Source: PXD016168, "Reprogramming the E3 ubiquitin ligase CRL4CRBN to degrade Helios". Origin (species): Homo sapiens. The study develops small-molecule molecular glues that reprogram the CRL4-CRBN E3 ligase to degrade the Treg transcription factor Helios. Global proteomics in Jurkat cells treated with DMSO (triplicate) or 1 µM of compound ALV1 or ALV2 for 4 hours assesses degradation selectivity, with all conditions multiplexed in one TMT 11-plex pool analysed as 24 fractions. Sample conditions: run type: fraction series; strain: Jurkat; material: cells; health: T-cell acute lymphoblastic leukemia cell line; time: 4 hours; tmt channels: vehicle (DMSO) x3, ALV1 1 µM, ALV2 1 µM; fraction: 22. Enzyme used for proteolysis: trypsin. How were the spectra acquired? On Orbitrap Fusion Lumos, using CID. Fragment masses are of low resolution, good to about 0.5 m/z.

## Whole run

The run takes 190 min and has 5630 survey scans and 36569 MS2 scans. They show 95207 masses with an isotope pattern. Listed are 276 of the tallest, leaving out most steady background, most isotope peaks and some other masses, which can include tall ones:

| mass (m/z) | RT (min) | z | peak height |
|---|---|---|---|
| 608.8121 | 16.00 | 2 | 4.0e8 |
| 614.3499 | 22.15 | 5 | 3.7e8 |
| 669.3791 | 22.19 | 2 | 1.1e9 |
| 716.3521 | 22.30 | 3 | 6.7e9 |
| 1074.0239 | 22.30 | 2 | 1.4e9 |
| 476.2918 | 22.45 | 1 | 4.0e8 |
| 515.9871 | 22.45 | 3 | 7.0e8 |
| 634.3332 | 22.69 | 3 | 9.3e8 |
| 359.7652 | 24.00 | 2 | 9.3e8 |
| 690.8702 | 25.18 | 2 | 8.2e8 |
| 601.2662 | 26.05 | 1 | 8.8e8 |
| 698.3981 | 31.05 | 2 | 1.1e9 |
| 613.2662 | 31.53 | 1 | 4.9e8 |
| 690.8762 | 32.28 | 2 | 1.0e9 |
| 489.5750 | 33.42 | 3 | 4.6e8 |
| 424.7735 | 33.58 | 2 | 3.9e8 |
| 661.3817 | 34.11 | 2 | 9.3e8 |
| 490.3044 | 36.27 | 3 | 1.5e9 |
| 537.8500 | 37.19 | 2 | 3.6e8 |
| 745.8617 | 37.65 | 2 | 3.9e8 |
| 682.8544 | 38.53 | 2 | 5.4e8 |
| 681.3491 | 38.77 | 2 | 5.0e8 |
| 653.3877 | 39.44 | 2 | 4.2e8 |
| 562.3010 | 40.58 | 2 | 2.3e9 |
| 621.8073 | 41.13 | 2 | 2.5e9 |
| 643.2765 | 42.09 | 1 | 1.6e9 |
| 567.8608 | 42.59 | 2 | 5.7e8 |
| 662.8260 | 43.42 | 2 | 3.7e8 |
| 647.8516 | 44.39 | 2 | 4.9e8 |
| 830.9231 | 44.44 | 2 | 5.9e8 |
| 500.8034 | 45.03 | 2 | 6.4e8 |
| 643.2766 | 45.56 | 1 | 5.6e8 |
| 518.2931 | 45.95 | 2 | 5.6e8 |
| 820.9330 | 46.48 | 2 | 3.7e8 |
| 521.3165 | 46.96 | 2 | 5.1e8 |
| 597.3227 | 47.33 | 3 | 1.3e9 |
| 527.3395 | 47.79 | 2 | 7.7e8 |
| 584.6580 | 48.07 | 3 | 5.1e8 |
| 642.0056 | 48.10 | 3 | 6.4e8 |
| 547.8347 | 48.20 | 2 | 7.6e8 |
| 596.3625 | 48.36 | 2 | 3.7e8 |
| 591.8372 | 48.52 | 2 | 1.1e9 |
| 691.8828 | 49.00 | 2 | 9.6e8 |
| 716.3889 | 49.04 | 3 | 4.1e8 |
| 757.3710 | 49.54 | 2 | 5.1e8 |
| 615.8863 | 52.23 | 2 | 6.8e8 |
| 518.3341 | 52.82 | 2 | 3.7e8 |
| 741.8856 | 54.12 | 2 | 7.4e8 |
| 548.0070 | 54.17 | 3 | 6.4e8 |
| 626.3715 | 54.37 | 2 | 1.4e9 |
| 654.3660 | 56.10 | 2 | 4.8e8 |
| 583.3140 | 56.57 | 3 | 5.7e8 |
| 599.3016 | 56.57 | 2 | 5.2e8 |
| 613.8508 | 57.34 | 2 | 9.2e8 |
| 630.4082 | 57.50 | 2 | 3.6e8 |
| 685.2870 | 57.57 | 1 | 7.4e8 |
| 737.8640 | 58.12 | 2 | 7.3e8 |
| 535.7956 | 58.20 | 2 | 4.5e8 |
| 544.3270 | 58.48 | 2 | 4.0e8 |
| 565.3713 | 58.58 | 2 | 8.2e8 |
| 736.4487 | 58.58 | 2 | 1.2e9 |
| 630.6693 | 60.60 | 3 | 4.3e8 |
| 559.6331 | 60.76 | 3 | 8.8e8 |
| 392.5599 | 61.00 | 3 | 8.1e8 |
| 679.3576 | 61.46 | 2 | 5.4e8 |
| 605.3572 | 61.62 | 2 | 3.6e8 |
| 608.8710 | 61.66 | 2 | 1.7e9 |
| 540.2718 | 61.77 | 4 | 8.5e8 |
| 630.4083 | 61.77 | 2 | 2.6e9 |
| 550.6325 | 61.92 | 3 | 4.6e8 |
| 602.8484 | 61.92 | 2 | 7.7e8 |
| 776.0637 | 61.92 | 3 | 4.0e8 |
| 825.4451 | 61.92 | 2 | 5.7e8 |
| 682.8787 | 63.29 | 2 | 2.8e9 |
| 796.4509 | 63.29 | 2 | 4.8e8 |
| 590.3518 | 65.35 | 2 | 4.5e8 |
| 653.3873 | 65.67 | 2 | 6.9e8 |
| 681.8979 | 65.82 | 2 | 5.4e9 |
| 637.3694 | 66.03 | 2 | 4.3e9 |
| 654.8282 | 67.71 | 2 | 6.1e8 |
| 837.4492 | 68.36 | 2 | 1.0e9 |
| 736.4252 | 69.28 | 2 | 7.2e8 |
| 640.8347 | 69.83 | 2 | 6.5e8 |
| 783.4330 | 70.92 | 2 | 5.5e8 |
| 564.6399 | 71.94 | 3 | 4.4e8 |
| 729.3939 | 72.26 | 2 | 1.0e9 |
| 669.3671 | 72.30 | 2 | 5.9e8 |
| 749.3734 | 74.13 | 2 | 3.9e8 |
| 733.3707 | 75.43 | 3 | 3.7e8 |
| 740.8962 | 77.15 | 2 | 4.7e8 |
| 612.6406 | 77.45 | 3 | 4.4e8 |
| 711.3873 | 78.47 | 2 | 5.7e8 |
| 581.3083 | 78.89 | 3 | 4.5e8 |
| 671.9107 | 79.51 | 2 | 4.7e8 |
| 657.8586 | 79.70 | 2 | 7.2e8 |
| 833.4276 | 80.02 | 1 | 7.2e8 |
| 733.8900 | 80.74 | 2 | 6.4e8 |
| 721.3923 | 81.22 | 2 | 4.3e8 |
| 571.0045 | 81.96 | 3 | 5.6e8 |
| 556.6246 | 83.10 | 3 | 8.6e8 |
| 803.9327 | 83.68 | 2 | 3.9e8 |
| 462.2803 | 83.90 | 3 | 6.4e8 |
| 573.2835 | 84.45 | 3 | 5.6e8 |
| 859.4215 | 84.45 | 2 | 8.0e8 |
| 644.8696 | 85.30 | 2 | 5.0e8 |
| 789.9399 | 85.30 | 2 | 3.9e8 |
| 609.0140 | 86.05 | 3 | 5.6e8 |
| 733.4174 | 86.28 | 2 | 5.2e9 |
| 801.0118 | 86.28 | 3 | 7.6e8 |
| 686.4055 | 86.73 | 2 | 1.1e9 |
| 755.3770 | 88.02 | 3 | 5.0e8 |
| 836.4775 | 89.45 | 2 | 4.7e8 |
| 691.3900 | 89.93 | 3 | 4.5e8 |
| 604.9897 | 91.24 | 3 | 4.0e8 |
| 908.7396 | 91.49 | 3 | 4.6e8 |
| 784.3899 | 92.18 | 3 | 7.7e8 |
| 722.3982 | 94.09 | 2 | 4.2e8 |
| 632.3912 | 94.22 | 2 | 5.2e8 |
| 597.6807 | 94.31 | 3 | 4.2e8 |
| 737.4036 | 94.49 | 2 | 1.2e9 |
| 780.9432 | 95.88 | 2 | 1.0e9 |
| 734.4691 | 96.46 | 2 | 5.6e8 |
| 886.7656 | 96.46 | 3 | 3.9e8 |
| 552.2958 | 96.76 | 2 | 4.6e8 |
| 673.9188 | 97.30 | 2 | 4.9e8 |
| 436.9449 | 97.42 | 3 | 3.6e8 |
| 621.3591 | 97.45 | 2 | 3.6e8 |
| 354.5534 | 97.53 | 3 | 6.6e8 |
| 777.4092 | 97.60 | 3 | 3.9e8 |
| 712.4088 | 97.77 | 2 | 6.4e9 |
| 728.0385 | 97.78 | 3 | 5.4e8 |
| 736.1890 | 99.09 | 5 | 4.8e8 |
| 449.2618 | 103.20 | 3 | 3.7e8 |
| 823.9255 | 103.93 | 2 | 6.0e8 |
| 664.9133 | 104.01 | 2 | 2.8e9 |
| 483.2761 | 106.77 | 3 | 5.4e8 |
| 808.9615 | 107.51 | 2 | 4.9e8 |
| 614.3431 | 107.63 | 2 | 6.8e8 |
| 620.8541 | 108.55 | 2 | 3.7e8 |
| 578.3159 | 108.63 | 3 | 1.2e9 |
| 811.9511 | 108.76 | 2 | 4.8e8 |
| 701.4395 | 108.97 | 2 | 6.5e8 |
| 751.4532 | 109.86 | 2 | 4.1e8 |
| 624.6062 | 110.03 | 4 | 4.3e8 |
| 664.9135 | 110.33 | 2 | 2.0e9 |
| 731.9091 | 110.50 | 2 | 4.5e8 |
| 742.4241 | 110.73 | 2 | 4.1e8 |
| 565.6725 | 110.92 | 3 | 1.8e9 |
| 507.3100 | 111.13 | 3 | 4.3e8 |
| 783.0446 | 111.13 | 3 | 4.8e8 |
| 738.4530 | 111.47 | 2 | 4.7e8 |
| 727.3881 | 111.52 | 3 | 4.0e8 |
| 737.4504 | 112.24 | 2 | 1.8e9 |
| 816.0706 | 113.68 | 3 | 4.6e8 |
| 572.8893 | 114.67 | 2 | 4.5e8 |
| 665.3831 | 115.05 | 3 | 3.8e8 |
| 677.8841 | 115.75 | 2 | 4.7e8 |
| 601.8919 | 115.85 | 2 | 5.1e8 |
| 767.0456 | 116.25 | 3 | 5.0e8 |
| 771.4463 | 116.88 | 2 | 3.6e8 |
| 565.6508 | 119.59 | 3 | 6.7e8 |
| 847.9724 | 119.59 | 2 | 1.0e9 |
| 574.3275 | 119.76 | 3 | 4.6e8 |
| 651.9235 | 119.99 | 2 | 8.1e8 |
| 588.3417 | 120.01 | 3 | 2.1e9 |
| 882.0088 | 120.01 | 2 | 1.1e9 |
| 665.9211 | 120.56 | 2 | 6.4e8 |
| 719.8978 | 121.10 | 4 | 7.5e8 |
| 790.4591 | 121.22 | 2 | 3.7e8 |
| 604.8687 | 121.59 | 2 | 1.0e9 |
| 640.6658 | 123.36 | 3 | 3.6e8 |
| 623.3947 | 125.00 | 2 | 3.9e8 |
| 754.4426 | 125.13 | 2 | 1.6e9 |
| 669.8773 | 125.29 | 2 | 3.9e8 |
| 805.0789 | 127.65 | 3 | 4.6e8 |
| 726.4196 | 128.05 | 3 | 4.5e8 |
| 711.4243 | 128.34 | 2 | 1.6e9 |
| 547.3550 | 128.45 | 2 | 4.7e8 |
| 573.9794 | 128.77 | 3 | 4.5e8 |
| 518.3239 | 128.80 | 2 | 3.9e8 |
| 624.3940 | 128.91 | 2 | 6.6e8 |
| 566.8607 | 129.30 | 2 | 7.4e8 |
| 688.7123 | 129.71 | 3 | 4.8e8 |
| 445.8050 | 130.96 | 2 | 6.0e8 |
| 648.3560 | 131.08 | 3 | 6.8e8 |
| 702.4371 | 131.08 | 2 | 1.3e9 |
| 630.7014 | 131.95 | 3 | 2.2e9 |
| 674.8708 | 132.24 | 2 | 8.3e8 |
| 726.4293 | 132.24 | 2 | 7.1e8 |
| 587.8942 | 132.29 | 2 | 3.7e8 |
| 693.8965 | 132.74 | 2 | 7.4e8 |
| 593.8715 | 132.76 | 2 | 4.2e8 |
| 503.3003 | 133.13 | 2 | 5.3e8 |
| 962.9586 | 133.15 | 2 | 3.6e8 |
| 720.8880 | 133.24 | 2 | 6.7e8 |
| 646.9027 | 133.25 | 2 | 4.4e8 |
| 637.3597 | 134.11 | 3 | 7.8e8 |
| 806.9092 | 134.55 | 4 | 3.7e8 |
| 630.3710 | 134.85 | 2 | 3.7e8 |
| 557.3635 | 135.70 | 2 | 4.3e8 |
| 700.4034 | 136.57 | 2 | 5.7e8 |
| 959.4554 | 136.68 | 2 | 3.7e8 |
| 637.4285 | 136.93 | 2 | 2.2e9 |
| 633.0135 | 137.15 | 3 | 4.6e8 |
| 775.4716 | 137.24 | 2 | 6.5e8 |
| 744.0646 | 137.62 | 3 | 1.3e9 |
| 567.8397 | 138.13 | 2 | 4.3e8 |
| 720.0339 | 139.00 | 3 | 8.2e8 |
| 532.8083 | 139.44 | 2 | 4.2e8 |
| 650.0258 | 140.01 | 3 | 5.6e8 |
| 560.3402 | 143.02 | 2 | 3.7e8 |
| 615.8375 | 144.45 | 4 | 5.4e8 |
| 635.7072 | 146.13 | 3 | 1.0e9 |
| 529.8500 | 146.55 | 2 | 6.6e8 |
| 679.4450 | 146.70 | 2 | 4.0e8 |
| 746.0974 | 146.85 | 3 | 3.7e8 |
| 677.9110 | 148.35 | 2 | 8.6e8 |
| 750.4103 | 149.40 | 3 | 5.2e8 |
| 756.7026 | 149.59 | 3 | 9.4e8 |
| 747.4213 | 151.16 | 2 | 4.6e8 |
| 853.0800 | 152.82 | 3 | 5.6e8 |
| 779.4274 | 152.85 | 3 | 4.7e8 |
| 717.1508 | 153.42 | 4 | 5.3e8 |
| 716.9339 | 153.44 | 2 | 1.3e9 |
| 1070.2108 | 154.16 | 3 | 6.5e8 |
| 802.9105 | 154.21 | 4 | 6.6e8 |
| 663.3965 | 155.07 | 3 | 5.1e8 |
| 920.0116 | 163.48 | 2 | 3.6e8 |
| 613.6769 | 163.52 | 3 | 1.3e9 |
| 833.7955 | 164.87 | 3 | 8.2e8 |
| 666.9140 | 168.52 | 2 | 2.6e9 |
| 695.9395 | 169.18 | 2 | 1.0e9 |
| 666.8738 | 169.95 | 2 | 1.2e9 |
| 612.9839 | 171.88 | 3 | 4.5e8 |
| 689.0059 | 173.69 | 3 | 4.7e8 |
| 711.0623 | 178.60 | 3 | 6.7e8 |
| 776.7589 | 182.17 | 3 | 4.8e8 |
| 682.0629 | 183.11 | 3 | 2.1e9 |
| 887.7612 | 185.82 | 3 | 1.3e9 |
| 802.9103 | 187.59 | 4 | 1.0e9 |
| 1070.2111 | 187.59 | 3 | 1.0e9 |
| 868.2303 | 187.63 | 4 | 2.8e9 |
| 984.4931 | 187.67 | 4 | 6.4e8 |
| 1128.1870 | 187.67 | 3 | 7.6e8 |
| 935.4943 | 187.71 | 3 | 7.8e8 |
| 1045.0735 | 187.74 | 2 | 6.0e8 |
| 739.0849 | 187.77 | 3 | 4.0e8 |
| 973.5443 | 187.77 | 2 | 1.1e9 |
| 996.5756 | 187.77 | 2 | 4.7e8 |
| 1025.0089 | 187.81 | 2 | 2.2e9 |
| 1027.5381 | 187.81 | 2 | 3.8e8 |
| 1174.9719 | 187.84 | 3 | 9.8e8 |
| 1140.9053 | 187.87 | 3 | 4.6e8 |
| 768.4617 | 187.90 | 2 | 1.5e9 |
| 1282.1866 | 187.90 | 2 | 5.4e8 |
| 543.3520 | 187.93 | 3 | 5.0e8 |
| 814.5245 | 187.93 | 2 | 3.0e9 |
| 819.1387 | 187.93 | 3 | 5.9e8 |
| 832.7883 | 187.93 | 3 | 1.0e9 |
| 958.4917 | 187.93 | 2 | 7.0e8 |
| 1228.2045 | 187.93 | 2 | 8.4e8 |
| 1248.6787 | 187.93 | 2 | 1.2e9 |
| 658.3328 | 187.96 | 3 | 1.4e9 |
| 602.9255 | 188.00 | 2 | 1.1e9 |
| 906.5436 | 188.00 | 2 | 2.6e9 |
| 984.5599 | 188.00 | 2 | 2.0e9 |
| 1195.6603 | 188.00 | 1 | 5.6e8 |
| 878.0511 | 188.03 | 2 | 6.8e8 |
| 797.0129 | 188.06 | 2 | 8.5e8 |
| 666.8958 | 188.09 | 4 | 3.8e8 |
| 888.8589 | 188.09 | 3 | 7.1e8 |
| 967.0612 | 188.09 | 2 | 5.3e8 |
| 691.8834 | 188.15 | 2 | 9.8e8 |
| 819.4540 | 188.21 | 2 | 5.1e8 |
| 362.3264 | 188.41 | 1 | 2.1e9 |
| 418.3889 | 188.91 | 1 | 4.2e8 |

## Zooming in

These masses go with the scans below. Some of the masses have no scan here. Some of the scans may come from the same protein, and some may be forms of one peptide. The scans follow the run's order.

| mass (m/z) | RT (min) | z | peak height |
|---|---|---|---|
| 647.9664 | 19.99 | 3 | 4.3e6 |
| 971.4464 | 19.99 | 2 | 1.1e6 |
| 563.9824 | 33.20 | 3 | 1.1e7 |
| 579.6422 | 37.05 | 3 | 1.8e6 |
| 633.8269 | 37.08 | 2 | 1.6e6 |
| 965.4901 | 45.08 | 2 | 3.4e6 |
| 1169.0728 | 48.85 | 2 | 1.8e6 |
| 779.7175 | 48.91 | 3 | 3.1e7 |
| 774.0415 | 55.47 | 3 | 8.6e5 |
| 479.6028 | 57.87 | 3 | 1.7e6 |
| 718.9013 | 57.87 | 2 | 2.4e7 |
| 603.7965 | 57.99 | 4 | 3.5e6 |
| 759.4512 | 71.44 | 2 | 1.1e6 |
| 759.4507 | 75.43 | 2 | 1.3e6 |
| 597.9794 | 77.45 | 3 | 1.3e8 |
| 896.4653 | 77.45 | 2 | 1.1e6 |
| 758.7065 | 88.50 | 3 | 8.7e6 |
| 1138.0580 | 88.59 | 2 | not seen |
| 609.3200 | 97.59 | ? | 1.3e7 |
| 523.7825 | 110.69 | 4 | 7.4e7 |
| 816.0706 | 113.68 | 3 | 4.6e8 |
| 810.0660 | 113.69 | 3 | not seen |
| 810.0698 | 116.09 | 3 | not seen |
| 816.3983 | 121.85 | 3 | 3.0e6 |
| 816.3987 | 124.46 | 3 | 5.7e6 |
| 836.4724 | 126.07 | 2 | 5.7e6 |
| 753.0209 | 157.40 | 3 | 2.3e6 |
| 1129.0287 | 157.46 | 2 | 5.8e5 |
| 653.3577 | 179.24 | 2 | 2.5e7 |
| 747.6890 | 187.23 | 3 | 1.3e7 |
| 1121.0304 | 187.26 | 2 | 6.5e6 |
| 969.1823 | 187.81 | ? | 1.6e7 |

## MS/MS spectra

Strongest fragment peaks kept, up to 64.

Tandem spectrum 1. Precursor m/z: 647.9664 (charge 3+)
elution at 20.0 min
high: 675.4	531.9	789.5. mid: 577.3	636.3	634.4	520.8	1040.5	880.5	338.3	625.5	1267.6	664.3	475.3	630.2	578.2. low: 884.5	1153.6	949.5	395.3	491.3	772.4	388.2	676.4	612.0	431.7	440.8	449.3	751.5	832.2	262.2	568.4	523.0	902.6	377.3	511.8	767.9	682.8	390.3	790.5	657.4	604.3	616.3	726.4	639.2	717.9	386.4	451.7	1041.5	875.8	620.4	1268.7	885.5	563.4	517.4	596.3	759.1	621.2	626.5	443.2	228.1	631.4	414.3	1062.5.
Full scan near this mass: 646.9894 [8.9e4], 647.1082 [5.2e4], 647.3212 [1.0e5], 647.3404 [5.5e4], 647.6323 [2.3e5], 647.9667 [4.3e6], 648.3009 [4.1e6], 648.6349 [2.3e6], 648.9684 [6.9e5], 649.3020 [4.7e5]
Peptide call: [+229.1629]-M[+15.9949]TGESEC[+57.0215]LNPSTQSR
Est. probability: 0.99
Source protein: STE20-like serine/threonine-protein kinase (SLK, Q9H2G2)
Identified fragments:
675.4 y6
531.9 y9++
789.5 y7
577.3 b8++
634.4 b9++
520.8 b7++
1040.5 b7
880.5 b6
338.3 y6++
625.5 b9-H2O++
1267.6 b9
664.3 b4
884.5 b14++ or y8-H2O
1153.6 b8
395.3 y7++
491.3 y4
772.4 y7-NH3
676.4 y6 M+1
751.5 b5
262.2 y2
568.4 b8-H2O++
902.6 y8
377.3 b1
511.8 b7-H2O++
767.9 b12-H2O++
682.8 b10++
390.3 y3
790.5 y7 M+1
657.4 y6-H2O
726.4 b11++
451.7 y8++
1041.5 b7 M+1
1268.7 b9 M+1
517.4 b3-H2O
596.3 y10++
1062.5 y9

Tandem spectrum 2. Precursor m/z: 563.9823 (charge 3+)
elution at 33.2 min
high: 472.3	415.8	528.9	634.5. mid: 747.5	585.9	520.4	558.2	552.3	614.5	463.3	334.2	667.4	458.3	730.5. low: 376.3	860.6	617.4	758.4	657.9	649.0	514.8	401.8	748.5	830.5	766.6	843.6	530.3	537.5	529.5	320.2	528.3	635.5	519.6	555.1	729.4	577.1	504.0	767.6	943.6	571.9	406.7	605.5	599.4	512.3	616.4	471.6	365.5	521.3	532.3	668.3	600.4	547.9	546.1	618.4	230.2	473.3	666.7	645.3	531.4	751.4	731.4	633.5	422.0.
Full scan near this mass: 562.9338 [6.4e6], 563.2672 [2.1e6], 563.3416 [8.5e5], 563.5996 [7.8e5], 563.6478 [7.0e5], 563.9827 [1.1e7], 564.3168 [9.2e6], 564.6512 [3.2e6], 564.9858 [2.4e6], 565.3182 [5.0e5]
Peptide call: [+229.1629]-QGDHYILNGSK[+229.1629]
Est. probability: 0.99
Source protein: Isobutyryl-CoA dehydrogenase, mitochondrial (ACAD8, Q9UKU7)
Identified fragments:
472.3 b6++
415.8 b5++
528.9 b7++
634.5 y4
747.5 y5
585.9 b8++
520.4 y3
558.2 p-H2O+++
614.5 b9++
463.3 y2
334.2 b4++
667.4 b4
730.5 y5-NH3
376.3 y1
860.6 y6
617.4 y4-NH3
748.5 y5 M+1
830.5 b5
843.6 y6-NH3
530.3 b3
635.5 y4 M+1
729.4 y5-H2O
943.6 b6
406.7 b5-H2O++
521.3 y3 M+1
668.3 b4 M+1
618.4 y4-NH3 M+1
531.4 b3 M+1
731.4 y5-NH3 M+1

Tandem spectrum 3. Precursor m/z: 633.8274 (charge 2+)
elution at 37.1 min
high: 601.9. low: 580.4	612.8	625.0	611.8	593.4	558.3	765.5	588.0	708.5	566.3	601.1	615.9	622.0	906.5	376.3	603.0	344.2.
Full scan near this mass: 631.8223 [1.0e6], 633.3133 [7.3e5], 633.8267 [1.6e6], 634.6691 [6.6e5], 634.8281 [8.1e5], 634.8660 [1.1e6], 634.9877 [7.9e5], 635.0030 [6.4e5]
Peptide call: [+229.1629]-NLTSNM[+15.9949]WR
Est. probability: 0.90
Source protein: Proteasome adapter and scaffold protein ECM29 (ECPAS, Q5VYK3)
Identified fragments:
625.0 p-H2O++

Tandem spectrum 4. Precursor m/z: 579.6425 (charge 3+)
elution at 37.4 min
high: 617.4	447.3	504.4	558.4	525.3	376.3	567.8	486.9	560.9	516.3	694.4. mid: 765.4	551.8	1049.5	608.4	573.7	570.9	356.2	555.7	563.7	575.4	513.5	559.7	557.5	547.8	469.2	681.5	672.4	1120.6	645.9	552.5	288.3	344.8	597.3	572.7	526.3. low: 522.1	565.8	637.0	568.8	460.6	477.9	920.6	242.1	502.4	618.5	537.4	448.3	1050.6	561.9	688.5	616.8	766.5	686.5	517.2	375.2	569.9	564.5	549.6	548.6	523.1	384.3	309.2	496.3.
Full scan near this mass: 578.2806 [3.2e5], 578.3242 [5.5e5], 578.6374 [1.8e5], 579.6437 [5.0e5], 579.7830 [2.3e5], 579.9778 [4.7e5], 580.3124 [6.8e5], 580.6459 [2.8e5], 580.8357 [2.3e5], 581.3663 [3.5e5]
Peptide call: unassigned

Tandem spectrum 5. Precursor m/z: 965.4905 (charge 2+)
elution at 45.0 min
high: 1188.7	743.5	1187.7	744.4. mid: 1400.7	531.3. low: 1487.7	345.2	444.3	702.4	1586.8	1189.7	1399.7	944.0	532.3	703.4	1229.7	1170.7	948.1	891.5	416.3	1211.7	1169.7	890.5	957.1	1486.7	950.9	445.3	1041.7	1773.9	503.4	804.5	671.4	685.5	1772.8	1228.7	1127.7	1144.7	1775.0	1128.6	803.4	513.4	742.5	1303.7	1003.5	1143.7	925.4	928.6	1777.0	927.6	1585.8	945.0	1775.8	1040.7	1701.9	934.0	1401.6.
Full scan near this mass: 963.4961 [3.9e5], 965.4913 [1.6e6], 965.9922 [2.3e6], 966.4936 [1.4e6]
Peptide call: [+229.1629]-DVSPDPSLSTPGSAGSAR
Est. probability: 0.90
Source protein: Trans-acting T-cell-specific transcription factor GATA-3 (GATA3, P23771)
Identified fragments:
743.5 b5
1187.7 y13
531.3 b3
345.2 b1
702.4 y8
1399.7 y15
532.3 b3 M+1
1170.7 y13-NH3
416.3 a2
1211.7 b10-NH3
1169.7 y13-H2O
890.5 y10
1486.7 y16
503.4 a3
1228.7 b10

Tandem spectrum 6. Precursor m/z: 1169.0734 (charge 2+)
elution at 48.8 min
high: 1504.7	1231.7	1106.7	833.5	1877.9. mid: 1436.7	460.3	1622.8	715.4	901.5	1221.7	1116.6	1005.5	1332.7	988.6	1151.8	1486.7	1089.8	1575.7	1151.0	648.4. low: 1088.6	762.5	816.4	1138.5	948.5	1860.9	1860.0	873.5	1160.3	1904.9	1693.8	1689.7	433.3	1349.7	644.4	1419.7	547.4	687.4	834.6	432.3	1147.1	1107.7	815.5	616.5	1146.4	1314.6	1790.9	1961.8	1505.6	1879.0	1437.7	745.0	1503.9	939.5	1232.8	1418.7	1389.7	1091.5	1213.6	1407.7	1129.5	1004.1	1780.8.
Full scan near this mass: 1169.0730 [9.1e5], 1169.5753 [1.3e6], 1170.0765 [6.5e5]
Peptide call: [+229.1629]-TEPSAWSQDTGDANTNGK[+229.1629]
Est. probability: 0.99
Source protein: Protein LYRIC (MTDH, Q86UE4)
Identified fragments:
1504.7 b12
1231.7 b9
1106.7 y9
833.5 y6
1877.9 y16
1436.7 y12
460.3 b2
1622.8 y13
715.4 b5
901.5 b6
1221.7 y10
1116.6 b8
1005.5 y8
1332.7 b10
988.6 b7
1486.7 b12-H2O
1575.7 b13
648.4 y4
1088.6 a8 or y9-H2O
762.5 y5
816.4 y6-NH3
948.5 y7
1860.0 y16-H2O
873.5 a6
1160.3 p-H2O++
1904.9 b16
1693.8 y14
1689.7 b14
433.3 y2
1349.7 y11
644.4 b4
1419.7 y12-NH3
547.4 y3
687.4 a5
834.6 y6 M+1
432.3 a2
1107.7 y9 M+1
815.5 y6-H2O
616.5 a4
1314.6 b10-H2O
1790.9 b15
1961.8 b17
1505.6 b12 M+1
1879.0 y16 M+1
1437.7 y12 M+1
939.5 y16++
1232.8 b9 M+1
1418.7 y12-H2O
1389.7 b11
1213.6 b9-H2O
1004.1 y17++
1780.8 y15

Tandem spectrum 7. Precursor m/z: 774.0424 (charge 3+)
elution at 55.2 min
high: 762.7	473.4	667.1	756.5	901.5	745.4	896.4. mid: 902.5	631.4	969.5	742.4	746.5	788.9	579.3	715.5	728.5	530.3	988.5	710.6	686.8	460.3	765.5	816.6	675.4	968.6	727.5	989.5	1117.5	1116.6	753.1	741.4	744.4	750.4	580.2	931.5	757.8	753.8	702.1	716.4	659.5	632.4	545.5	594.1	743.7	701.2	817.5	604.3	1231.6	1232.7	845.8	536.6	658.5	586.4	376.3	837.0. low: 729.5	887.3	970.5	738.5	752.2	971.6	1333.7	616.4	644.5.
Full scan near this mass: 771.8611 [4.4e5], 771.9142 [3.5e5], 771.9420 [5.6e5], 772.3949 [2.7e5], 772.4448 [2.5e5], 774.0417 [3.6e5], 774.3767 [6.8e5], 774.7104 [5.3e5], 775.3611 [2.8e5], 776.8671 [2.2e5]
Against scan 6, the neutral mass is about 17.03 Da lighter. The peaks in common include that scan's b2, b4, b5, b6, b8 and b9. Moved by the same mass: that scan's y3 to 530.3, y4 to 631.4, y5 to 745.4, y6 to 816.6, y7 to 931.5.
Peptide call: [+229.1629]-TEPSAWSQDTGDANTN[-17.0265]GK[+229.1629]
Est. probability: 0.65
Runners-up: [+229.1629]-TEPSAWSQDTGDAN[-17.0265]TNGK[+229.1629] (prob. 0.10)
Source protein: Protein LYRIC (MTDH, Q86UE4), if the peptide is right
Identified fragments (best match):
667.1 y11++ or b10++
901.5 b6
745.4 y5
896.4 b15++
631.4 y4
746.5 y5 M+1
715.5 b5
530.3 y3
988.5 y8 or b7
710.6 y12++
460.3 b2
816.6 y6
727.5 y5-H2O
1116.6 b8
753.1 b12++
931.5 y7
716.4 b5 M+1
632.4 y4 M+1
545.5 y9++
817.5 y6 M+1
1231.6 b9
1232.7 b9 M+1
376.3 y1
644.5 b4

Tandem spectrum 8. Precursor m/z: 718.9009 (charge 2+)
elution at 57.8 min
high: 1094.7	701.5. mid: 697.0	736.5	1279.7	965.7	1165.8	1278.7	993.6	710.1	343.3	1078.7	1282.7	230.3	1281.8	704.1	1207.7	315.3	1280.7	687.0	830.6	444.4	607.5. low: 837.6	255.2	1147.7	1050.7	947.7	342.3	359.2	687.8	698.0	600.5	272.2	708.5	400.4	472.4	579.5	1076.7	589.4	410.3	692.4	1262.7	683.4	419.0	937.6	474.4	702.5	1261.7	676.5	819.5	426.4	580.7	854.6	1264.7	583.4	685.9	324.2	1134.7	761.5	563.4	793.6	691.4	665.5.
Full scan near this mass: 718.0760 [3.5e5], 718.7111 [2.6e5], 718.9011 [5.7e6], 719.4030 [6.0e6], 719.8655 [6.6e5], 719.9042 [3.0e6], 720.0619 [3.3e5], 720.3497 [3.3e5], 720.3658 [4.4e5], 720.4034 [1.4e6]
Peptide call: [+229.1629]-ITYETQISPR
Est. probability: 0.99
Source protein: Inhibitor of nuclear factor kappa-B kinase subunit beta (IKBKB, O14920)
Identified fragments:
1094.7 y9
701.5 y6
736.5 b4
965.7 b6
1165.8 b8
993.6 y8
710.1 p-H2O++
343.3 b1
1078.7 b7
315.3 a1
830.6 y7
444.4 b2
607.5 b3
837.6 b5
255.2 y2-NH3
1147.7 b8-H2O
947.7 b6-H2O
342.3 y3-NH3
359.2 y3
600.5 y5
272.2 y2
708.5 a4
472.4 y4
579.5 a3
1076.7 y9-H2O
589.4 b3-H2O
1262.7 b9
683.4 y6-H2O
937.6 a6
702.5 y6 M+1
819.5 b5-H2O
426.4 b2-H2O
583.4 y5-NH3

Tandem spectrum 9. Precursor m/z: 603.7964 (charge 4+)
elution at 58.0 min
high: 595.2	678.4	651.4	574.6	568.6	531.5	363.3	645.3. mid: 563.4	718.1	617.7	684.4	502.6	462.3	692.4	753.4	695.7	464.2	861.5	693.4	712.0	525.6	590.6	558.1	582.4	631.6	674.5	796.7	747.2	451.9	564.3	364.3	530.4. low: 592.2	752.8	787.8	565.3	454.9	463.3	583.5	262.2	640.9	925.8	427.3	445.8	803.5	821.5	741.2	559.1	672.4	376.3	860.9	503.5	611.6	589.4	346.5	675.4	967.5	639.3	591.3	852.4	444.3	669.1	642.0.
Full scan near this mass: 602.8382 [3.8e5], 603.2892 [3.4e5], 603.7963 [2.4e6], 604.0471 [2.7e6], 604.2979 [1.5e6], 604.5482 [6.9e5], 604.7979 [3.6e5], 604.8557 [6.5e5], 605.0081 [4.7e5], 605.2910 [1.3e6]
Peptide call: [+229.1629]-GIHDHLPDFQDSEETVTSR
Est. probability: 0.99
Source protein: Cytoplasmic polyadenylation element-binding protein 1 (CPEB1, Q9BZB8)
Identified fragments:
651.4 b15+++
574.6 b13+++
531.5 b12+++
363.3 y3
563.4 y5
718.1 b17+++
617.7 b14+++
684.4 b16+++
502.6 b11+++
462.3 y4
692.4 y6
695.7 b10++
464.2 b10+++
693.4 y6 M+1
558.1 b8++
631.6 b9++
796.7 b12++
451.9 b6++
564.3 y5 M+1
364.3 y3 M+1
752.8 b11++
454.9 y8++
463.3 y4 M+1
262.2 y2
640.9 y11-H2O++
925.8 b14++
821.5 y7
860.9 b13++
444.3 y4-H2O

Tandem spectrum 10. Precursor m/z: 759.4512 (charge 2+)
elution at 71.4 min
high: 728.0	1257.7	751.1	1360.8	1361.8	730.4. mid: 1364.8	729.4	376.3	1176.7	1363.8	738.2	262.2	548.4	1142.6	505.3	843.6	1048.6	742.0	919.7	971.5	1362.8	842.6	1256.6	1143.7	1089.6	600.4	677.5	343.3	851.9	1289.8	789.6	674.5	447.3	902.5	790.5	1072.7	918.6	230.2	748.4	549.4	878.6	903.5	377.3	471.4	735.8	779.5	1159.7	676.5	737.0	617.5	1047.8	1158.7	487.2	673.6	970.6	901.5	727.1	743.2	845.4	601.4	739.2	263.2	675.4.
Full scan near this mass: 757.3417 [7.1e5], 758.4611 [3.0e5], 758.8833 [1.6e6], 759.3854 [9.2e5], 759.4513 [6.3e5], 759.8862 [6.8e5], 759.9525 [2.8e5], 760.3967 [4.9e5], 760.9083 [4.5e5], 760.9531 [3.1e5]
Peptide call: [+229.1629]-IQQ[+0.9840]ELQTAK[+229.1629]
Est. probability: 0.98
Source protein: Charged multivesicular body protein 4a (CHMP4A, Q9BY43)
Identified fragments:
729.4 b4
376.3 y1
548.4 y3
1142.6 b8
842.6 b5
1143.7 b8 M+1
600.4 b3
343.3 b1
789.6 y5
447.3 y2
918.6 y6
471.4 b2
676.5 y4
1047.8 y7
1158.7 y8-NH3
970.6 b6
901.5 y6-NH3

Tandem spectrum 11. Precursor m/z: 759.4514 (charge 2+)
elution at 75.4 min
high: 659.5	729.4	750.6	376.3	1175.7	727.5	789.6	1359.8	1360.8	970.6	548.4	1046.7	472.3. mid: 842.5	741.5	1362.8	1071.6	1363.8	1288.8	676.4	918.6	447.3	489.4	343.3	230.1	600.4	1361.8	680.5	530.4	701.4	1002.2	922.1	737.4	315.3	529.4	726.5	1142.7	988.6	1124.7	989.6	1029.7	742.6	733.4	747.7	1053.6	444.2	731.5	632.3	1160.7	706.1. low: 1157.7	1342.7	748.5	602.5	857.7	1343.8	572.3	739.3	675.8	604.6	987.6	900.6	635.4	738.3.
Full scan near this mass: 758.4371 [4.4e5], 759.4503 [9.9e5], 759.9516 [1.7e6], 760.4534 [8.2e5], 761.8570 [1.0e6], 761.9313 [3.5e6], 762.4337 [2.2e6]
The same precursor as scan 10, but 4 min later. A modification may sit on another residue here, which would move the fragments between the two sites. Recurring here: scan 10's b6, b8, y1, y2, y3, y4, y5 and y6.
Peptide call: [+229.1629]-IQ[+0.9840]QELQTAK[+229.1629]
Est. probability: 0.99
Source protein: Charged multivesicular body protein 4a (CHMP4A, Q9BY43)
Identified fragments:
729.4 b4
750.6 p-H2O++
376.3 y1
1175.7 y8
789.6 y5
970.6 b6
548.4 y3
1046.7 y7
472.3 b2
842.5 b5
1071.6 b7
676.4 y4
918.6 y6
447.3 y2
343.3 b1
600.4 b3
530.4 y3-H2O
701.4 a4
315.3 a1
1142.7 b8
1124.7 b8-H2O
1029.7 y7-NH3
1053.6 b7-H2O
444.2 a2
1157.7 y8-H2O
572.3 a3
900.6 y6-H2O

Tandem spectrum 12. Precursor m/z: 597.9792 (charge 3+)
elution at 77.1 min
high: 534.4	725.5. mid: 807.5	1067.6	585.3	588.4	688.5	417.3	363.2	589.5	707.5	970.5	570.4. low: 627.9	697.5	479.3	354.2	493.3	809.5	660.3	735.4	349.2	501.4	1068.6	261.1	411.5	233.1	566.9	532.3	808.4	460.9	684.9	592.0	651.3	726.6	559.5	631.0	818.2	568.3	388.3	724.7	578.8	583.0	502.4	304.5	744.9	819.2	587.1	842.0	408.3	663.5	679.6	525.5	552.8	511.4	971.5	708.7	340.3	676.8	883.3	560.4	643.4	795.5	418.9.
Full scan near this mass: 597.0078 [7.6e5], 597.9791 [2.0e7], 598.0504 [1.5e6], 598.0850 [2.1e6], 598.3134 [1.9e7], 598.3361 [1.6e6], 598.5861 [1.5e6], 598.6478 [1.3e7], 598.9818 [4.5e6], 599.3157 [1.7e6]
Peptide call: [+229.1629]-SALSHPYFQDLER
Est. probability: 0.99
Source protein: Cyclin-dependent kinase 6 (CDK6, Q00534)
Identified fragments:
534.4 y8++
725.5 b5
807.5 y6
1067.6 y8
588.4 b4
688.5 b10++
417.3 y3
363.2 b5++
707.5 b5-H2O
970.5 y7
570.4 b4-H2O
697.5 a5
354.2 b5-H2O++
493.3 b7++
809.5 b12++
660.3 y5
501.4 b3
1068.6 y8 M+1
566.9 b8++
532.3 y4
808.4 y6 M+1
726.6 b5 M+1
631.0 b9++
388.3 b2
502.4 b3 M+1
744.9 b11++
971.5 y7 M+1

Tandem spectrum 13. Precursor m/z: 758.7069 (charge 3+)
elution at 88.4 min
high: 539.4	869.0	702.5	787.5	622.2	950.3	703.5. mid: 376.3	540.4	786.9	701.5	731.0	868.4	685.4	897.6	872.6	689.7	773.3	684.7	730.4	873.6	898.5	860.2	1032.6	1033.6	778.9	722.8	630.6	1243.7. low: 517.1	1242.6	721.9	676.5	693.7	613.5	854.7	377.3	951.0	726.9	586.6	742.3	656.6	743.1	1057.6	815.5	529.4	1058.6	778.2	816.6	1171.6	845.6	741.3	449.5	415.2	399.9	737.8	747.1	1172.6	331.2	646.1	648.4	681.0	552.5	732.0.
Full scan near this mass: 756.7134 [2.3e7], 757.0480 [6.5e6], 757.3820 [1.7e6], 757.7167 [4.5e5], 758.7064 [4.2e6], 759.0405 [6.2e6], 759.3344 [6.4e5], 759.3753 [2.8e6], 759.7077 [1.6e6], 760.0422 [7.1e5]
Peptide call: [+229.1629]-NANGDPVC[+57.0215]NAC[+57.0215]GLYYK[+229.1629]
Est. probability: 0.99
Source protein: Trans-acting T-cell-specific transcription factor GATA-3 (GATA3, P23771) (or a close relative)
Identified fragments:
539.4 y2
702.5 y3
787.5 y11++
622.2 b10++
950.3 b15++
703.5 y3 M+1
376.3 y1
540.4 y2 M+1
786.9 b13++
701.5 b5
868.4 b14++
685.4 y3-NH3
897.6 b7
872.6 y5
689.7 y9++
730.4 b12++
898.5 b7 M+1
1032.6 y6
517.1 y6++
1242.6 b10
377.3 y1 M+1
1057.6 b8
815.5 y4
1171.6 b9
415.2 b2
1172.6 b9 M+1
552.5 y7++

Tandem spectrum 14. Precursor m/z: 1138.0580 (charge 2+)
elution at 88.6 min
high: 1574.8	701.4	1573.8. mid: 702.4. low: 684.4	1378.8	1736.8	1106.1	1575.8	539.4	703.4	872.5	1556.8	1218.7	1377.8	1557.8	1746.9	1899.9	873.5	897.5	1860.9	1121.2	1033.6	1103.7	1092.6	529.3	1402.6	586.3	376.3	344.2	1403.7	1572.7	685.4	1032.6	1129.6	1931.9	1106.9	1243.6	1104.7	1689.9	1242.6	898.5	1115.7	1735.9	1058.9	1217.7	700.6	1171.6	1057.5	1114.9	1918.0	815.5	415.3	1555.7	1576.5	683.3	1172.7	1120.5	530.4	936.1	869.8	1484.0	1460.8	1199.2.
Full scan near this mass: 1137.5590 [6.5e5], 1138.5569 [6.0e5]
Against scan 13, the neutral mass is about 1.00 Da heavier. Recurring here: scan 13's b5, b7, b8, y1, y2, y4, y5 and y6.
Peptide call: [+229.1629]-NANGDPVC[+57.0215]N[+0.9840]AC[+57.0215]GLYYK[+229.1629]
Est. probability: 0.50
Runners-up: [+229.1629]-NANGDPVC[+57.0215]NAC[+57.0215]GLYYK[+229.1629] at M+1 (prob. 0.35)
Source protein: Trans-acting T-cell-specific transcription factor GATA-3 (GATA3, P23771) (or a close relative)
Identified fragments (best match):
1574.8 y11
701.4 b5
1573.8 b13
684.4 y3-H2O or b5-NH3
1378.8 y9
1736.8 b14
1575.8 y11 M+1
539.4 y2
872.5 y5
1218.7 y8
1746.9 y13
1899.9 b15
897.5 b7
1860.9 y14
1103.7 y7
529.3 b3
586.3 b4
376.3 y1
344.2 b1
1032.6 y6
1931.9 y15
1243.6 b10
1104.7 y7 M+1
1689.9 y12
898.5 b7 M+1
1057.5 b8
815.5 y4
415.3 b2
1555.7 b13-H2O
683.3 b5-H2O
530.4 b3 M+1

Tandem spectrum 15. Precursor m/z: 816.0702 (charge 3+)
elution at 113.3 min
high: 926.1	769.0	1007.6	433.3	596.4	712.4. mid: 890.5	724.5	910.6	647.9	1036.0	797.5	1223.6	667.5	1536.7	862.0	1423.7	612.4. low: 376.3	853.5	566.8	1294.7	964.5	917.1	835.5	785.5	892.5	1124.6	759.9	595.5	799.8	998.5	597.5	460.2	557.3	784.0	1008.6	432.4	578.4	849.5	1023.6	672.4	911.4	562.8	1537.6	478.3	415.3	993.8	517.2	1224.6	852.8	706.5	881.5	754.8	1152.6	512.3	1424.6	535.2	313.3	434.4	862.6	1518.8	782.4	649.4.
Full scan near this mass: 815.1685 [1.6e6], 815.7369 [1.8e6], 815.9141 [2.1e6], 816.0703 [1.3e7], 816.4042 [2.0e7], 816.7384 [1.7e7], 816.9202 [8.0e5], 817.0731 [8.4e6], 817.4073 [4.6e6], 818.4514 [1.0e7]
Peptide call: [+229.1629]-ADQQYEC[+57.0215]VAEIGEGAYGK[+229.1629]
Est. probability: 0.99
Source protein: Cyclin-dependent kinase 6 (CDK6, Q00534)
Identified fragments:
926.1 b15++
769.0 b11++
1007.6 b16++
433.3 y2
596.4 y3
712.4 b10++
890.5 b14++
724.5 y5
910.6 y7
647.9 b9++
1036.0 b17++
797.5 b12++ or y13-H2O++
1223.6 b8 or y10
667.5 y4
1536.7 b11
862.0 b13++
1423.7 b10
612.4 y10++
376.3 y1
853.5 y6
1294.7 b9
964.5 b6
917.1 b15-H2O++
892.5 y7-H2O
1124.6 b7
759.9 b11-H2O++
998.5 b16-H2O++
597.5 y3 M+1
578.4 y3-H2O
1023.6 y8
672.4 b4
911.4 y7 M+1
562.8 b7++
1537.6 b11 M+1
415.3 y2-H2O
1152.6 y9
1424.6 b10 M+1
434.4 y2 M+1

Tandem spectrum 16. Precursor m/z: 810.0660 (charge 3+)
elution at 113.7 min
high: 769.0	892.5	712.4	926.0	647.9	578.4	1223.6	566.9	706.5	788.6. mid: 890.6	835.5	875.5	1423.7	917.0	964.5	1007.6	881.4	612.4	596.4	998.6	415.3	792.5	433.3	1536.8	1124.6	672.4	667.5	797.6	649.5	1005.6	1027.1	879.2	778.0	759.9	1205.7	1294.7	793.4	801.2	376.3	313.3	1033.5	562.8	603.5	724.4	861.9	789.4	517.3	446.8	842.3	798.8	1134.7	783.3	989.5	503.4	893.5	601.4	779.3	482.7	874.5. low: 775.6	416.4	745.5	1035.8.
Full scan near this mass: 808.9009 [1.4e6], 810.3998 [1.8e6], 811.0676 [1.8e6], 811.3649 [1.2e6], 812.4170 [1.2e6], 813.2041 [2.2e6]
Relative to scan 15, the neutral mass is about 18.01 Da lighter. Shared peaks include that scan's b10++, b11, b11++, y1, y2, y3, y4 and y5. Moved by the same mass, divided by the ion's charge: that scan's b14++ to 881.4, b15++ to 917.0, b16++ to 998.6, b17++ to 1027.1, y6 to 835.5.
Peptide call: [+229.1629]-ADQQYEC[+57.0215]VAEIGE[-18.0106]GAYGK[+229.1629]
Est. probability: 0.65
Source protein: Cyclin-dependent kinase 6 (CDK6, Q00534), if the peptide is right
Identified fragments:
769.0 b11++
892.5 y7
712.4 b10++
647.9 b9++
578.4 y3-H2O
1223.6 b8
706.5 y5-H2O
788.6 b12-H2O++ or y13-H2O++
835.5 y6
875.5 y7-NH3
1423.7 b10
917.0 b15++
964.5 b6
881.4 b14++
612.4 b8++
596.4 y3
998.6 b16++
415.3 y2-H2O
433.3 y2
1536.8 b11
1124.6 b7
672.4 b4
667.5 y4
797.6 y13++ or b12++
649.5 y4-H2O
1005.6 y8
1027.1 b17++
879.2 y14++
759.9 b11-H2O++
1205.7 y10
1294.7 b9
376.3 y1
562.8 b7++
603.5 y10++
724.4 y5
446.8 y7++
1134.7 y9
989.5 b16-H2O++
503.4 y8++
893.5 y7 M+1
874.5 y7-H2O

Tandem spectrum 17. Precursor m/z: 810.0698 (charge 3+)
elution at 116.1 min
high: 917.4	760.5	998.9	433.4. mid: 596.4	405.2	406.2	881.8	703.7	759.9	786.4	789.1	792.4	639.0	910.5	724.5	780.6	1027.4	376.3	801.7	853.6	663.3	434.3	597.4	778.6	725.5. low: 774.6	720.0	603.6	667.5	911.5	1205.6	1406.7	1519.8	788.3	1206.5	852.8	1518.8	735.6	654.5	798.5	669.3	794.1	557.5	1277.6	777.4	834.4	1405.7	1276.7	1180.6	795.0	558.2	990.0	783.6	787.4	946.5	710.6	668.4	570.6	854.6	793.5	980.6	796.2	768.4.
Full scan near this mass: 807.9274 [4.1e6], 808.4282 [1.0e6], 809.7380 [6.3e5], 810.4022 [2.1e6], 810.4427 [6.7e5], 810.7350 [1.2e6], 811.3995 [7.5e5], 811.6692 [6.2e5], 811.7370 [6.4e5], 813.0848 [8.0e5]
Relative to scan 15, the neutral mass is about 18.00 Da lighter. The peaks in common include scan 15's y1, y2, y3, y4, y5, y6 and y7. Shifted by that mass, divided by the ion's charge: that scan's b4 to 654.5, b6 to 946.5, b9 to 1276.7, b9++ to 639.0, b10 to 1405.7.
Peptide call: [+229.1629]-AD[-18.0106]QQYEC[+57.0215]VAEIGEGAYGK[+229.1629]
Est. probability: 0.75
Runners-up: [+229.1629]-ADQQYE[-18.0106]C[+57.0215]VAEIGEGAYGK[+229.1629] (prob. 0.10)
Source protein: Cyclin-dependent kinase 6 (CDK6, Q00534)
Identified fragments (best match):
998.9 b16++
433.4 y2
596.4 y3
881.8 b14++
703.7 b10++
759.9 b11++
639.0 b9++
910.5 y7
724.5 y5
1027.4 b17++
376.3 y1
853.6 y6
434.3 y2 M+1
597.4 y3 M+1
603.6 y10-H2O++ or b8++
667.5 y4
911.5 y7 M+1
1205.6 b8
1206.5 b8 M+1
1518.8 b11
654.5 b4
1405.7 b10
1276.7 b9
946.5 b6
668.4 y4 M+1
854.6 y6 M+1

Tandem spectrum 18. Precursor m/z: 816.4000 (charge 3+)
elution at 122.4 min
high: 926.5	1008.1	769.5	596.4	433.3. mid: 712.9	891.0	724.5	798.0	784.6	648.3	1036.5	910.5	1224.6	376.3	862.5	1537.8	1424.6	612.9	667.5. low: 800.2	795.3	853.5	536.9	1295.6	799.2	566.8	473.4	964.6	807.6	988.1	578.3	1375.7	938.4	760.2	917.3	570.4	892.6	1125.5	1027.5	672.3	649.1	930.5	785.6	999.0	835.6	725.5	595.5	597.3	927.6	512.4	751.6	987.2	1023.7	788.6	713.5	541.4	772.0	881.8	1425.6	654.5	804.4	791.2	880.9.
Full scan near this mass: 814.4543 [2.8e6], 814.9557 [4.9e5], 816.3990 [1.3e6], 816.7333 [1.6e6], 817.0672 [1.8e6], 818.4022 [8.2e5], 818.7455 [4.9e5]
Peptide call: [+229.1629]-ADQQ[+0.9840]YEC[+57.0215]VAEIGEGAYGK[+229.1629]
Est. probability: 0.35
Runners-up: [+229.1629]-ADQ[+0.9840]QYEC[+57.0215]VAEIGEGAYGK[+229.1629] (prob. 0.35)
Source protein: Cyclin-dependent kinase 6 (CDK6, Q00534), if the peptide is right
Identified fragments (best match):
926.5 b15++
1008.1 b16++
769.5 b11++
596.4 y3
433.3 y2
712.9 b10++
891.0 b14++
724.5 y5
798.0 b12++
648.3 b9++
1036.5 b17++
910.5 y7
1224.6 b8
376.3 y1
862.5 b13++
1537.8 b11
1424.6 b10
667.5 y4
853.5 y6
1295.6 b9
578.3 y3-H2O
892.6 y7-H2O
1125.5 b7
1027.5 b17-H2O++
999.0 b16-H2O++
835.6 y6-H2O
725.5 y5 M+1
597.3 y3 M+1
512.4 y8++
1023.7 y8
1425.6 b10 M+1

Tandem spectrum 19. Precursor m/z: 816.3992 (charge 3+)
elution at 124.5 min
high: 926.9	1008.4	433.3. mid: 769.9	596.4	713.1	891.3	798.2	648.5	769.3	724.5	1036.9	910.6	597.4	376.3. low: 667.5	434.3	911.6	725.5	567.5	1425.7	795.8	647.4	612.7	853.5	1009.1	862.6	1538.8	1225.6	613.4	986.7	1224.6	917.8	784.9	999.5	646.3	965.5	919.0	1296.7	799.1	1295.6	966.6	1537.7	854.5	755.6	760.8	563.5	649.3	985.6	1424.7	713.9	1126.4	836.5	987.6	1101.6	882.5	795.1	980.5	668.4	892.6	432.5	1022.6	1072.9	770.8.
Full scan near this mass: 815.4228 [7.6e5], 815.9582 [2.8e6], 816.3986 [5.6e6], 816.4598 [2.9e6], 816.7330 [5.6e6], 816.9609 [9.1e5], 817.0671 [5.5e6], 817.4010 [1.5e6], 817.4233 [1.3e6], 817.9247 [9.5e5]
Relative to scan 15, this peptide measures about 0.99 Da heavier. Shared peaks include scan 15's b11++, y1, y2, y3, y4, y5, y6 and y7.
Peptide call: [+229.1629]-ADQQ[+0.9840]YEC[+57.0215]VAEIGEGAYGK[+229.1629]
Est. probability: 0.50
Runners-up: [+229.1629]-ADQ[+0.9840]QYEC[+57.0215]VAEIGEGAYGK[+229.1629] (prob. 0.45)
Source protein: Cyclin-dependent kinase 6 (CDK6, Q00534)
Identified fragments (best match):
926.9 b15++
1008.4 b16++
433.3 y2
596.4 y3
713.1 b10++
891.3 b14++
798.2 b12++
648.5 b9++
769.3 b11++
724.5 y5
1036.9 b17++
910.6 y7
597.4 y3 M+1
376.3 y1
667.5 y4
434.3 y2 M+1
911.6 y7 M+1
725.5 y5 M+1
853.5 y6
862.6 b13++
1224.6 b8
965.5 b6
1295.6 b9
1537.7 b11
854.5 y6 M+1
1424.7 b10
668.4 y4 M+1

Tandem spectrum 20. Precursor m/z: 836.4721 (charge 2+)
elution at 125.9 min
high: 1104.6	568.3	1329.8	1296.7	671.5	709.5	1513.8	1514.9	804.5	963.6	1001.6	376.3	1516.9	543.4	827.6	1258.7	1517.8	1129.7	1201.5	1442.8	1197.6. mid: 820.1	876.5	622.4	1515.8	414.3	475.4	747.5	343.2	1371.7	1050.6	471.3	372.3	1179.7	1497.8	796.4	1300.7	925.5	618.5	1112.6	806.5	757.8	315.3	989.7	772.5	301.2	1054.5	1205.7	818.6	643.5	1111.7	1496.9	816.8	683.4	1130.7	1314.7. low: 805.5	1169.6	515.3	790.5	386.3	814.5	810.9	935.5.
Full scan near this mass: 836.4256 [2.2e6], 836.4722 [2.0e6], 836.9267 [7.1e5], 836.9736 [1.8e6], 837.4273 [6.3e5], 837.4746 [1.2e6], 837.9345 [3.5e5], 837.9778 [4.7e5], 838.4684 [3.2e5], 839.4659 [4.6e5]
Peptide call: [+229.1629]-LAEQYESFVK[+229.1629]
Est. probability: 0.99
Source protein: Akirin-1 (AKIRIN1, Q9H9L7)
Identified fragments:
1329.8 y9
1296.7 b9
671.5 b4
709.5 y4
963.6 b6
1001.6 y6
376.3 y1
543.4 b3
827.6 p-H2O++
1258.7 y8
1129.7 y7
1197.6 b8
622.4 y3
414.3 b2
475.4 y2
343.2 b1
1050.6 b7
1179.7 b8-H2O
1112.6 y7-NH3
806.5 a5
315.3 a1
643.5 a4
1111.7 y7-H2O
1130.7 y7 M+1
1169.6 a8
515.3 a3
386.3 a2

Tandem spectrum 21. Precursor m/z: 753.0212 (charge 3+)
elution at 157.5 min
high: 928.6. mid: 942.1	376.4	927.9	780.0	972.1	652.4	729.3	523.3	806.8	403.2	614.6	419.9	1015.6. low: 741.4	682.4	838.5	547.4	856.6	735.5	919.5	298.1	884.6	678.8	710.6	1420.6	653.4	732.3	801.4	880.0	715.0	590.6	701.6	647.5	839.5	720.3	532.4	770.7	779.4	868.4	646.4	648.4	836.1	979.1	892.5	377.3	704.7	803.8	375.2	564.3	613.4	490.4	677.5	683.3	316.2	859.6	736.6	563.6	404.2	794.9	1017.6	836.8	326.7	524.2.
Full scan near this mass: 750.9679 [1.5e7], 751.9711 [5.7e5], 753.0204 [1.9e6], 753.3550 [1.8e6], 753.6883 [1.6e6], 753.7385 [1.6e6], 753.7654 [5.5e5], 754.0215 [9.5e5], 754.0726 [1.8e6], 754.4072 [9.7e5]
Peptide call: [+42.0106]-SWSPSLTTQTC[+57.0215]GAWEM[+15.9949]K[+229.1629]
Est. probability: 0.99
Source protein: Inhibitor of nuclear factor kappa-B kinase subunit beta (IKBKB, O14920)
Identified fragments:
376.4 y1
927.9 y14++
652.4 y3
729.3 y10++
523.3 y2
403.2 b3
614.6 y8++
419.9 y4++
682.4 b6-H2O
838.5 y4
298.1 b2-H2O
710.6 b13++
653.4 y3 M+1
801.4 b7
839.5 y4 M+1
779.4 y11++
646.4 b11++
836.1 y12++
892.5 y5-NH3
377.3 y1 M+1
375.2 a3
683.3 b6-H2O M+1
316.2 b2
404.2 b3 M+1
524.2 y2 M+1

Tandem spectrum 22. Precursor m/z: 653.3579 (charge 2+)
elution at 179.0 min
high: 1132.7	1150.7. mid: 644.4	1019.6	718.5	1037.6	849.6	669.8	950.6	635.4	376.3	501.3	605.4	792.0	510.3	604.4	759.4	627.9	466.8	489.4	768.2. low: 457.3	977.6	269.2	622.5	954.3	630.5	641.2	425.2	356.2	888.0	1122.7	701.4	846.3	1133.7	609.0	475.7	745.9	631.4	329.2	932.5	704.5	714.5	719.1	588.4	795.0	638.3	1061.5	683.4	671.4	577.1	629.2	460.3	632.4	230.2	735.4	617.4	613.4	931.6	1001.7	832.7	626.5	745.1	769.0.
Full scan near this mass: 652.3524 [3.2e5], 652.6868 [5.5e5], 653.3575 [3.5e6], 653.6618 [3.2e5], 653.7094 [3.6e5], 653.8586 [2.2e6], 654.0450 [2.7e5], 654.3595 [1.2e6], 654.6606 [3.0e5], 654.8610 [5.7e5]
Peptide call: [+229.1629]-VFELMTSLH
Est. probability: 0.99
Source protein: Proteasome activator complex subunit 1 (PSME1, Q06323)
Identified fragments:
1132.7 b8-H2O
1150.7 b8
644.4 p-H2O++
1019.6 b7-H2O
718.5 b4
1037.6 b7
849.6 b5
950.6 b6
605.4 b3
489.4 y8++
457.3 y4
977.6 y8
269.2 y2
356.2 y3
1122.7 a8
701.4 y6
1133.7 b8-H2O M+1
329.2 b1
932.5 b6-H2O
683.4 y6-H2O

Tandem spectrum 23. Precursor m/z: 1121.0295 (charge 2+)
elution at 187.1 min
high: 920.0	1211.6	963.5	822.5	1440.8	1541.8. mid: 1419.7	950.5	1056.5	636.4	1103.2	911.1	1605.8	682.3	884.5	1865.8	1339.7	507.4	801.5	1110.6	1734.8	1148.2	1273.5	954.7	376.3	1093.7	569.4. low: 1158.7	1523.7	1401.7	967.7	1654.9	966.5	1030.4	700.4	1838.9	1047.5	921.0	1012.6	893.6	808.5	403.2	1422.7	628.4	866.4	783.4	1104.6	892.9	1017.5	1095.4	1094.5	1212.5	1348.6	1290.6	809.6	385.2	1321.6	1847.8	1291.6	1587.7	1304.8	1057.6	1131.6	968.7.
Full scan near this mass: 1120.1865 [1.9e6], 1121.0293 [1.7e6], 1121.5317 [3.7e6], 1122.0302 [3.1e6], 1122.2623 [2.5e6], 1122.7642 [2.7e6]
Relative to scan 21, the neutral mass is about 16.00 Da lighter. Shared peaks include scan 21's b3, b7 and y1. Shifted by that mass, divided by the ion's charge: that scan's y2 to 507.4, y3 to 636.4, y4 to 822.5, y14++ to 920.0.
Peptide call: [+42.0106]-SWSPSLTTQTC[+57.0215]GAWEMK[+229.1629]
Est. probability: 0.99
Source protein: Inhibitor of nuclear factor kappa-B kinase subunit beta (IKBKB, O14920)
Identified fragments:
920.0 y14++
1211.6 y8
963.5 y15++
822.5 y4
1440.8 y10
1541.8 y11
1419.7 b13
950.5 y6
1056.5 y16++
636.4 y3
911.1 y14-H2O++
1605.8 b14
682.3 b6-H2O
884.5 b8-H2O
1865.8 b16
1339.7 y9
507.4 y2
801.5 b7
1110.6 y7
1734.8 b15
1273.5 b11-H2O
954.7 y15-H2O++
376.3 y1
569.4 b5-H2O
1523.7 y11-H2O
1401.7 b13-H2O
1654.9 y12
1030.4 b9
700.4 b6
1838.9 y14
1047.5 y16-H2O++
1012.6 b9-H2O
893.6 y5
403.2 b3
1422.7 y10-H2O
783.4 b7-H2O
1212.5 y8 M+1
1348.6 b12
385.2 b3-H2O
1321.6 y9-H2O
1847.8 b16-H2O
1291.6 b11
1587.7 b14-H2O
1131.6 b10

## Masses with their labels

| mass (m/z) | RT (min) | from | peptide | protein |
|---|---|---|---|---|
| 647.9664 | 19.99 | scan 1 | [+229.1629]-M[+15.9949]TGESEC[+57.0215]LNPSTQSR | SLK |
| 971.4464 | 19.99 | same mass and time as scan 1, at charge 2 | [+229.1629]-M[+15.9949]TGESEC[+57.0215]LNPSTQSR | SLK |
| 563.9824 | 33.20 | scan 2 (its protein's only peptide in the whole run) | [+229.1629]-QGDHYILNGSK[+229.1629] | ACAD8 (rests on one peptide) |
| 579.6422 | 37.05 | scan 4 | unknown | - |
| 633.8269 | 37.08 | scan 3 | [+229.1629]-NLTSNM[+15.9949]WR | ECPAS |
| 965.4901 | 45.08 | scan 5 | [+229.1629]-DVSPDPSLSTPGSAGSAR | GATA3 |
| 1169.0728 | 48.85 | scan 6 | [+229.1629]-TEPSAWSQDTGDANTNGK[+229.1629] | MTDH |
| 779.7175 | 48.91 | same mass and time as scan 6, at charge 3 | [+229.1629]-TEPSAWSQDTGDANTNGK[+229.1629] | MTDH |
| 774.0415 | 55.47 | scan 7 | [+229.1629]-TEPSAWSQDTGDANTN[-17.0265]GK[+229.1629] (uncertain) | MTDH, if the peptide is right |
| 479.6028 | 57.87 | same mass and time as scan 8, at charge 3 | [+229.1629]-ITYETQISPR | IKBKB |
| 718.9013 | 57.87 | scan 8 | [+229.1629]-ITYETQISPR | IKBKB |
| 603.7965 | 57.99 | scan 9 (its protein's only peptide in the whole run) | [+229.1629]-GIHDHLPDFQDSEETVTSR | CPEB1 (rests on one peptide) |
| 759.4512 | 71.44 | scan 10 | [+229.1629]-IQQ[+0.9840]ELQTAK[+229.1629] | CHMP4A |
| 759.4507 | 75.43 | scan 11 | [+229.1629]-IQ[+0.9840]QELQTAK[+229.1629] | CHMP4A |
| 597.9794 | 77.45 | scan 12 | [+229.1629]-SALSHPYFQDLER | CDK6 |
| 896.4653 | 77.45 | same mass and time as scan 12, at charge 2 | [+229.1629]-SALSHPYFQDLER | CDK6 |
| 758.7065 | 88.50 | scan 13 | [+229.1629]-NANGDPVC[+57.0215]NAC[+57.0215]GLYYK[+229.1629] | GATA3 (or a close relative) |
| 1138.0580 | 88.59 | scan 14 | [+229.1629]-NANGDPVC[+57.0215]N[+0.9840]AC[+57.0215]GLYYK[+229.1629] (uncertain) | GATA3 (or a close relative) |
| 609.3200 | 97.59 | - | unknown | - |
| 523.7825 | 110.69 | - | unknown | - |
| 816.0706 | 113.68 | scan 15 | [+229.1629]-ADQQYEC[+57.0215]VAEIGEGAYGK[+229.1629] | CDK6 |
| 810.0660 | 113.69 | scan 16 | [+229.1629]-ADQQYEC[+57.0215]VAEIGE[-18.0106]GAYGK[+229.1629] (uncertain) | CDK6, if the peptide is right |
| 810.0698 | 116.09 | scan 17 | [+229.1629]-AD[-18.0106]QQYEC[+57.0215]VAEIGEGAYGK[+229.1629] (site uncertain) | CDK6 |
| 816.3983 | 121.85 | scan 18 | [+229.1629]-ADQQ[+0.9840]YEC[+57.0215]VAEIGEGAYGK[+229.1629] (only a guess) | CDK6, if the peptide is right |
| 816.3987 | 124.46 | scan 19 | [+229.1629]-ADQQ[+0.9840]YEC[+57.0215]VAEIGEGAYGK[+229.1629] (site uncertain) | CDK6 |
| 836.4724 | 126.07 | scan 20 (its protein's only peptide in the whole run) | [+229.1629]-LAEQYESFVK[+229.1629] | AKIRIN1 (rests on one peptide) |
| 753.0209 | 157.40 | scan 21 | [+42.0106]-SWSPSLTTQTC[+57.0215]GAWEM[+15.9949]K[+229.1629] | IKBKB |
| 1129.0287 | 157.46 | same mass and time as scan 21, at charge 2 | [+42.0106]-SWSPSLTTQTC[+57.0215]GAWEM[+15.9949]K[+229.1629] | IKBKB |
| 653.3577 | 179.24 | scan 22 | [+229.1629]-VFELMTSLH | PSME1 |
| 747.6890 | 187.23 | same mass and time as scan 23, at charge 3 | [+42.0106]-SWSPSLTTQTC[+57.0215]GAWEMK[+229.1629] | IKBKB |
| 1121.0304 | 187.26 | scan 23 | [+42.0106]-SWSPSLTTQTC[+57.0215]GAWEMK[+229.1629] | IKBKB |
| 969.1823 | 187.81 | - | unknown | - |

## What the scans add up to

- Scans 5, 13 and 14: 2 peptides of Trans-acting T-cell-specific transcription factor GATA-3 (GATA3, P23771). These scans cover residues 160-177 and 331-346 of its 443 residues. 1 of the peptides could also come from a close relative.
- Scans 8, 21 and 23: 2 peptides of Inhibitor of nuclear factor kappa-B kinase subunit beta (IKBKB, O14920). These scans cover residues 2-18 and 395-404 of its 756 residues.
- Scans 12, 15, 17 and 19: 2 peptides of Cyclin-dependent kinase 6 (CDK6, Q00534). These scans cover residues 9-26 and 293-305 of its 326 residues. Scans 16 and 18 may belong here too.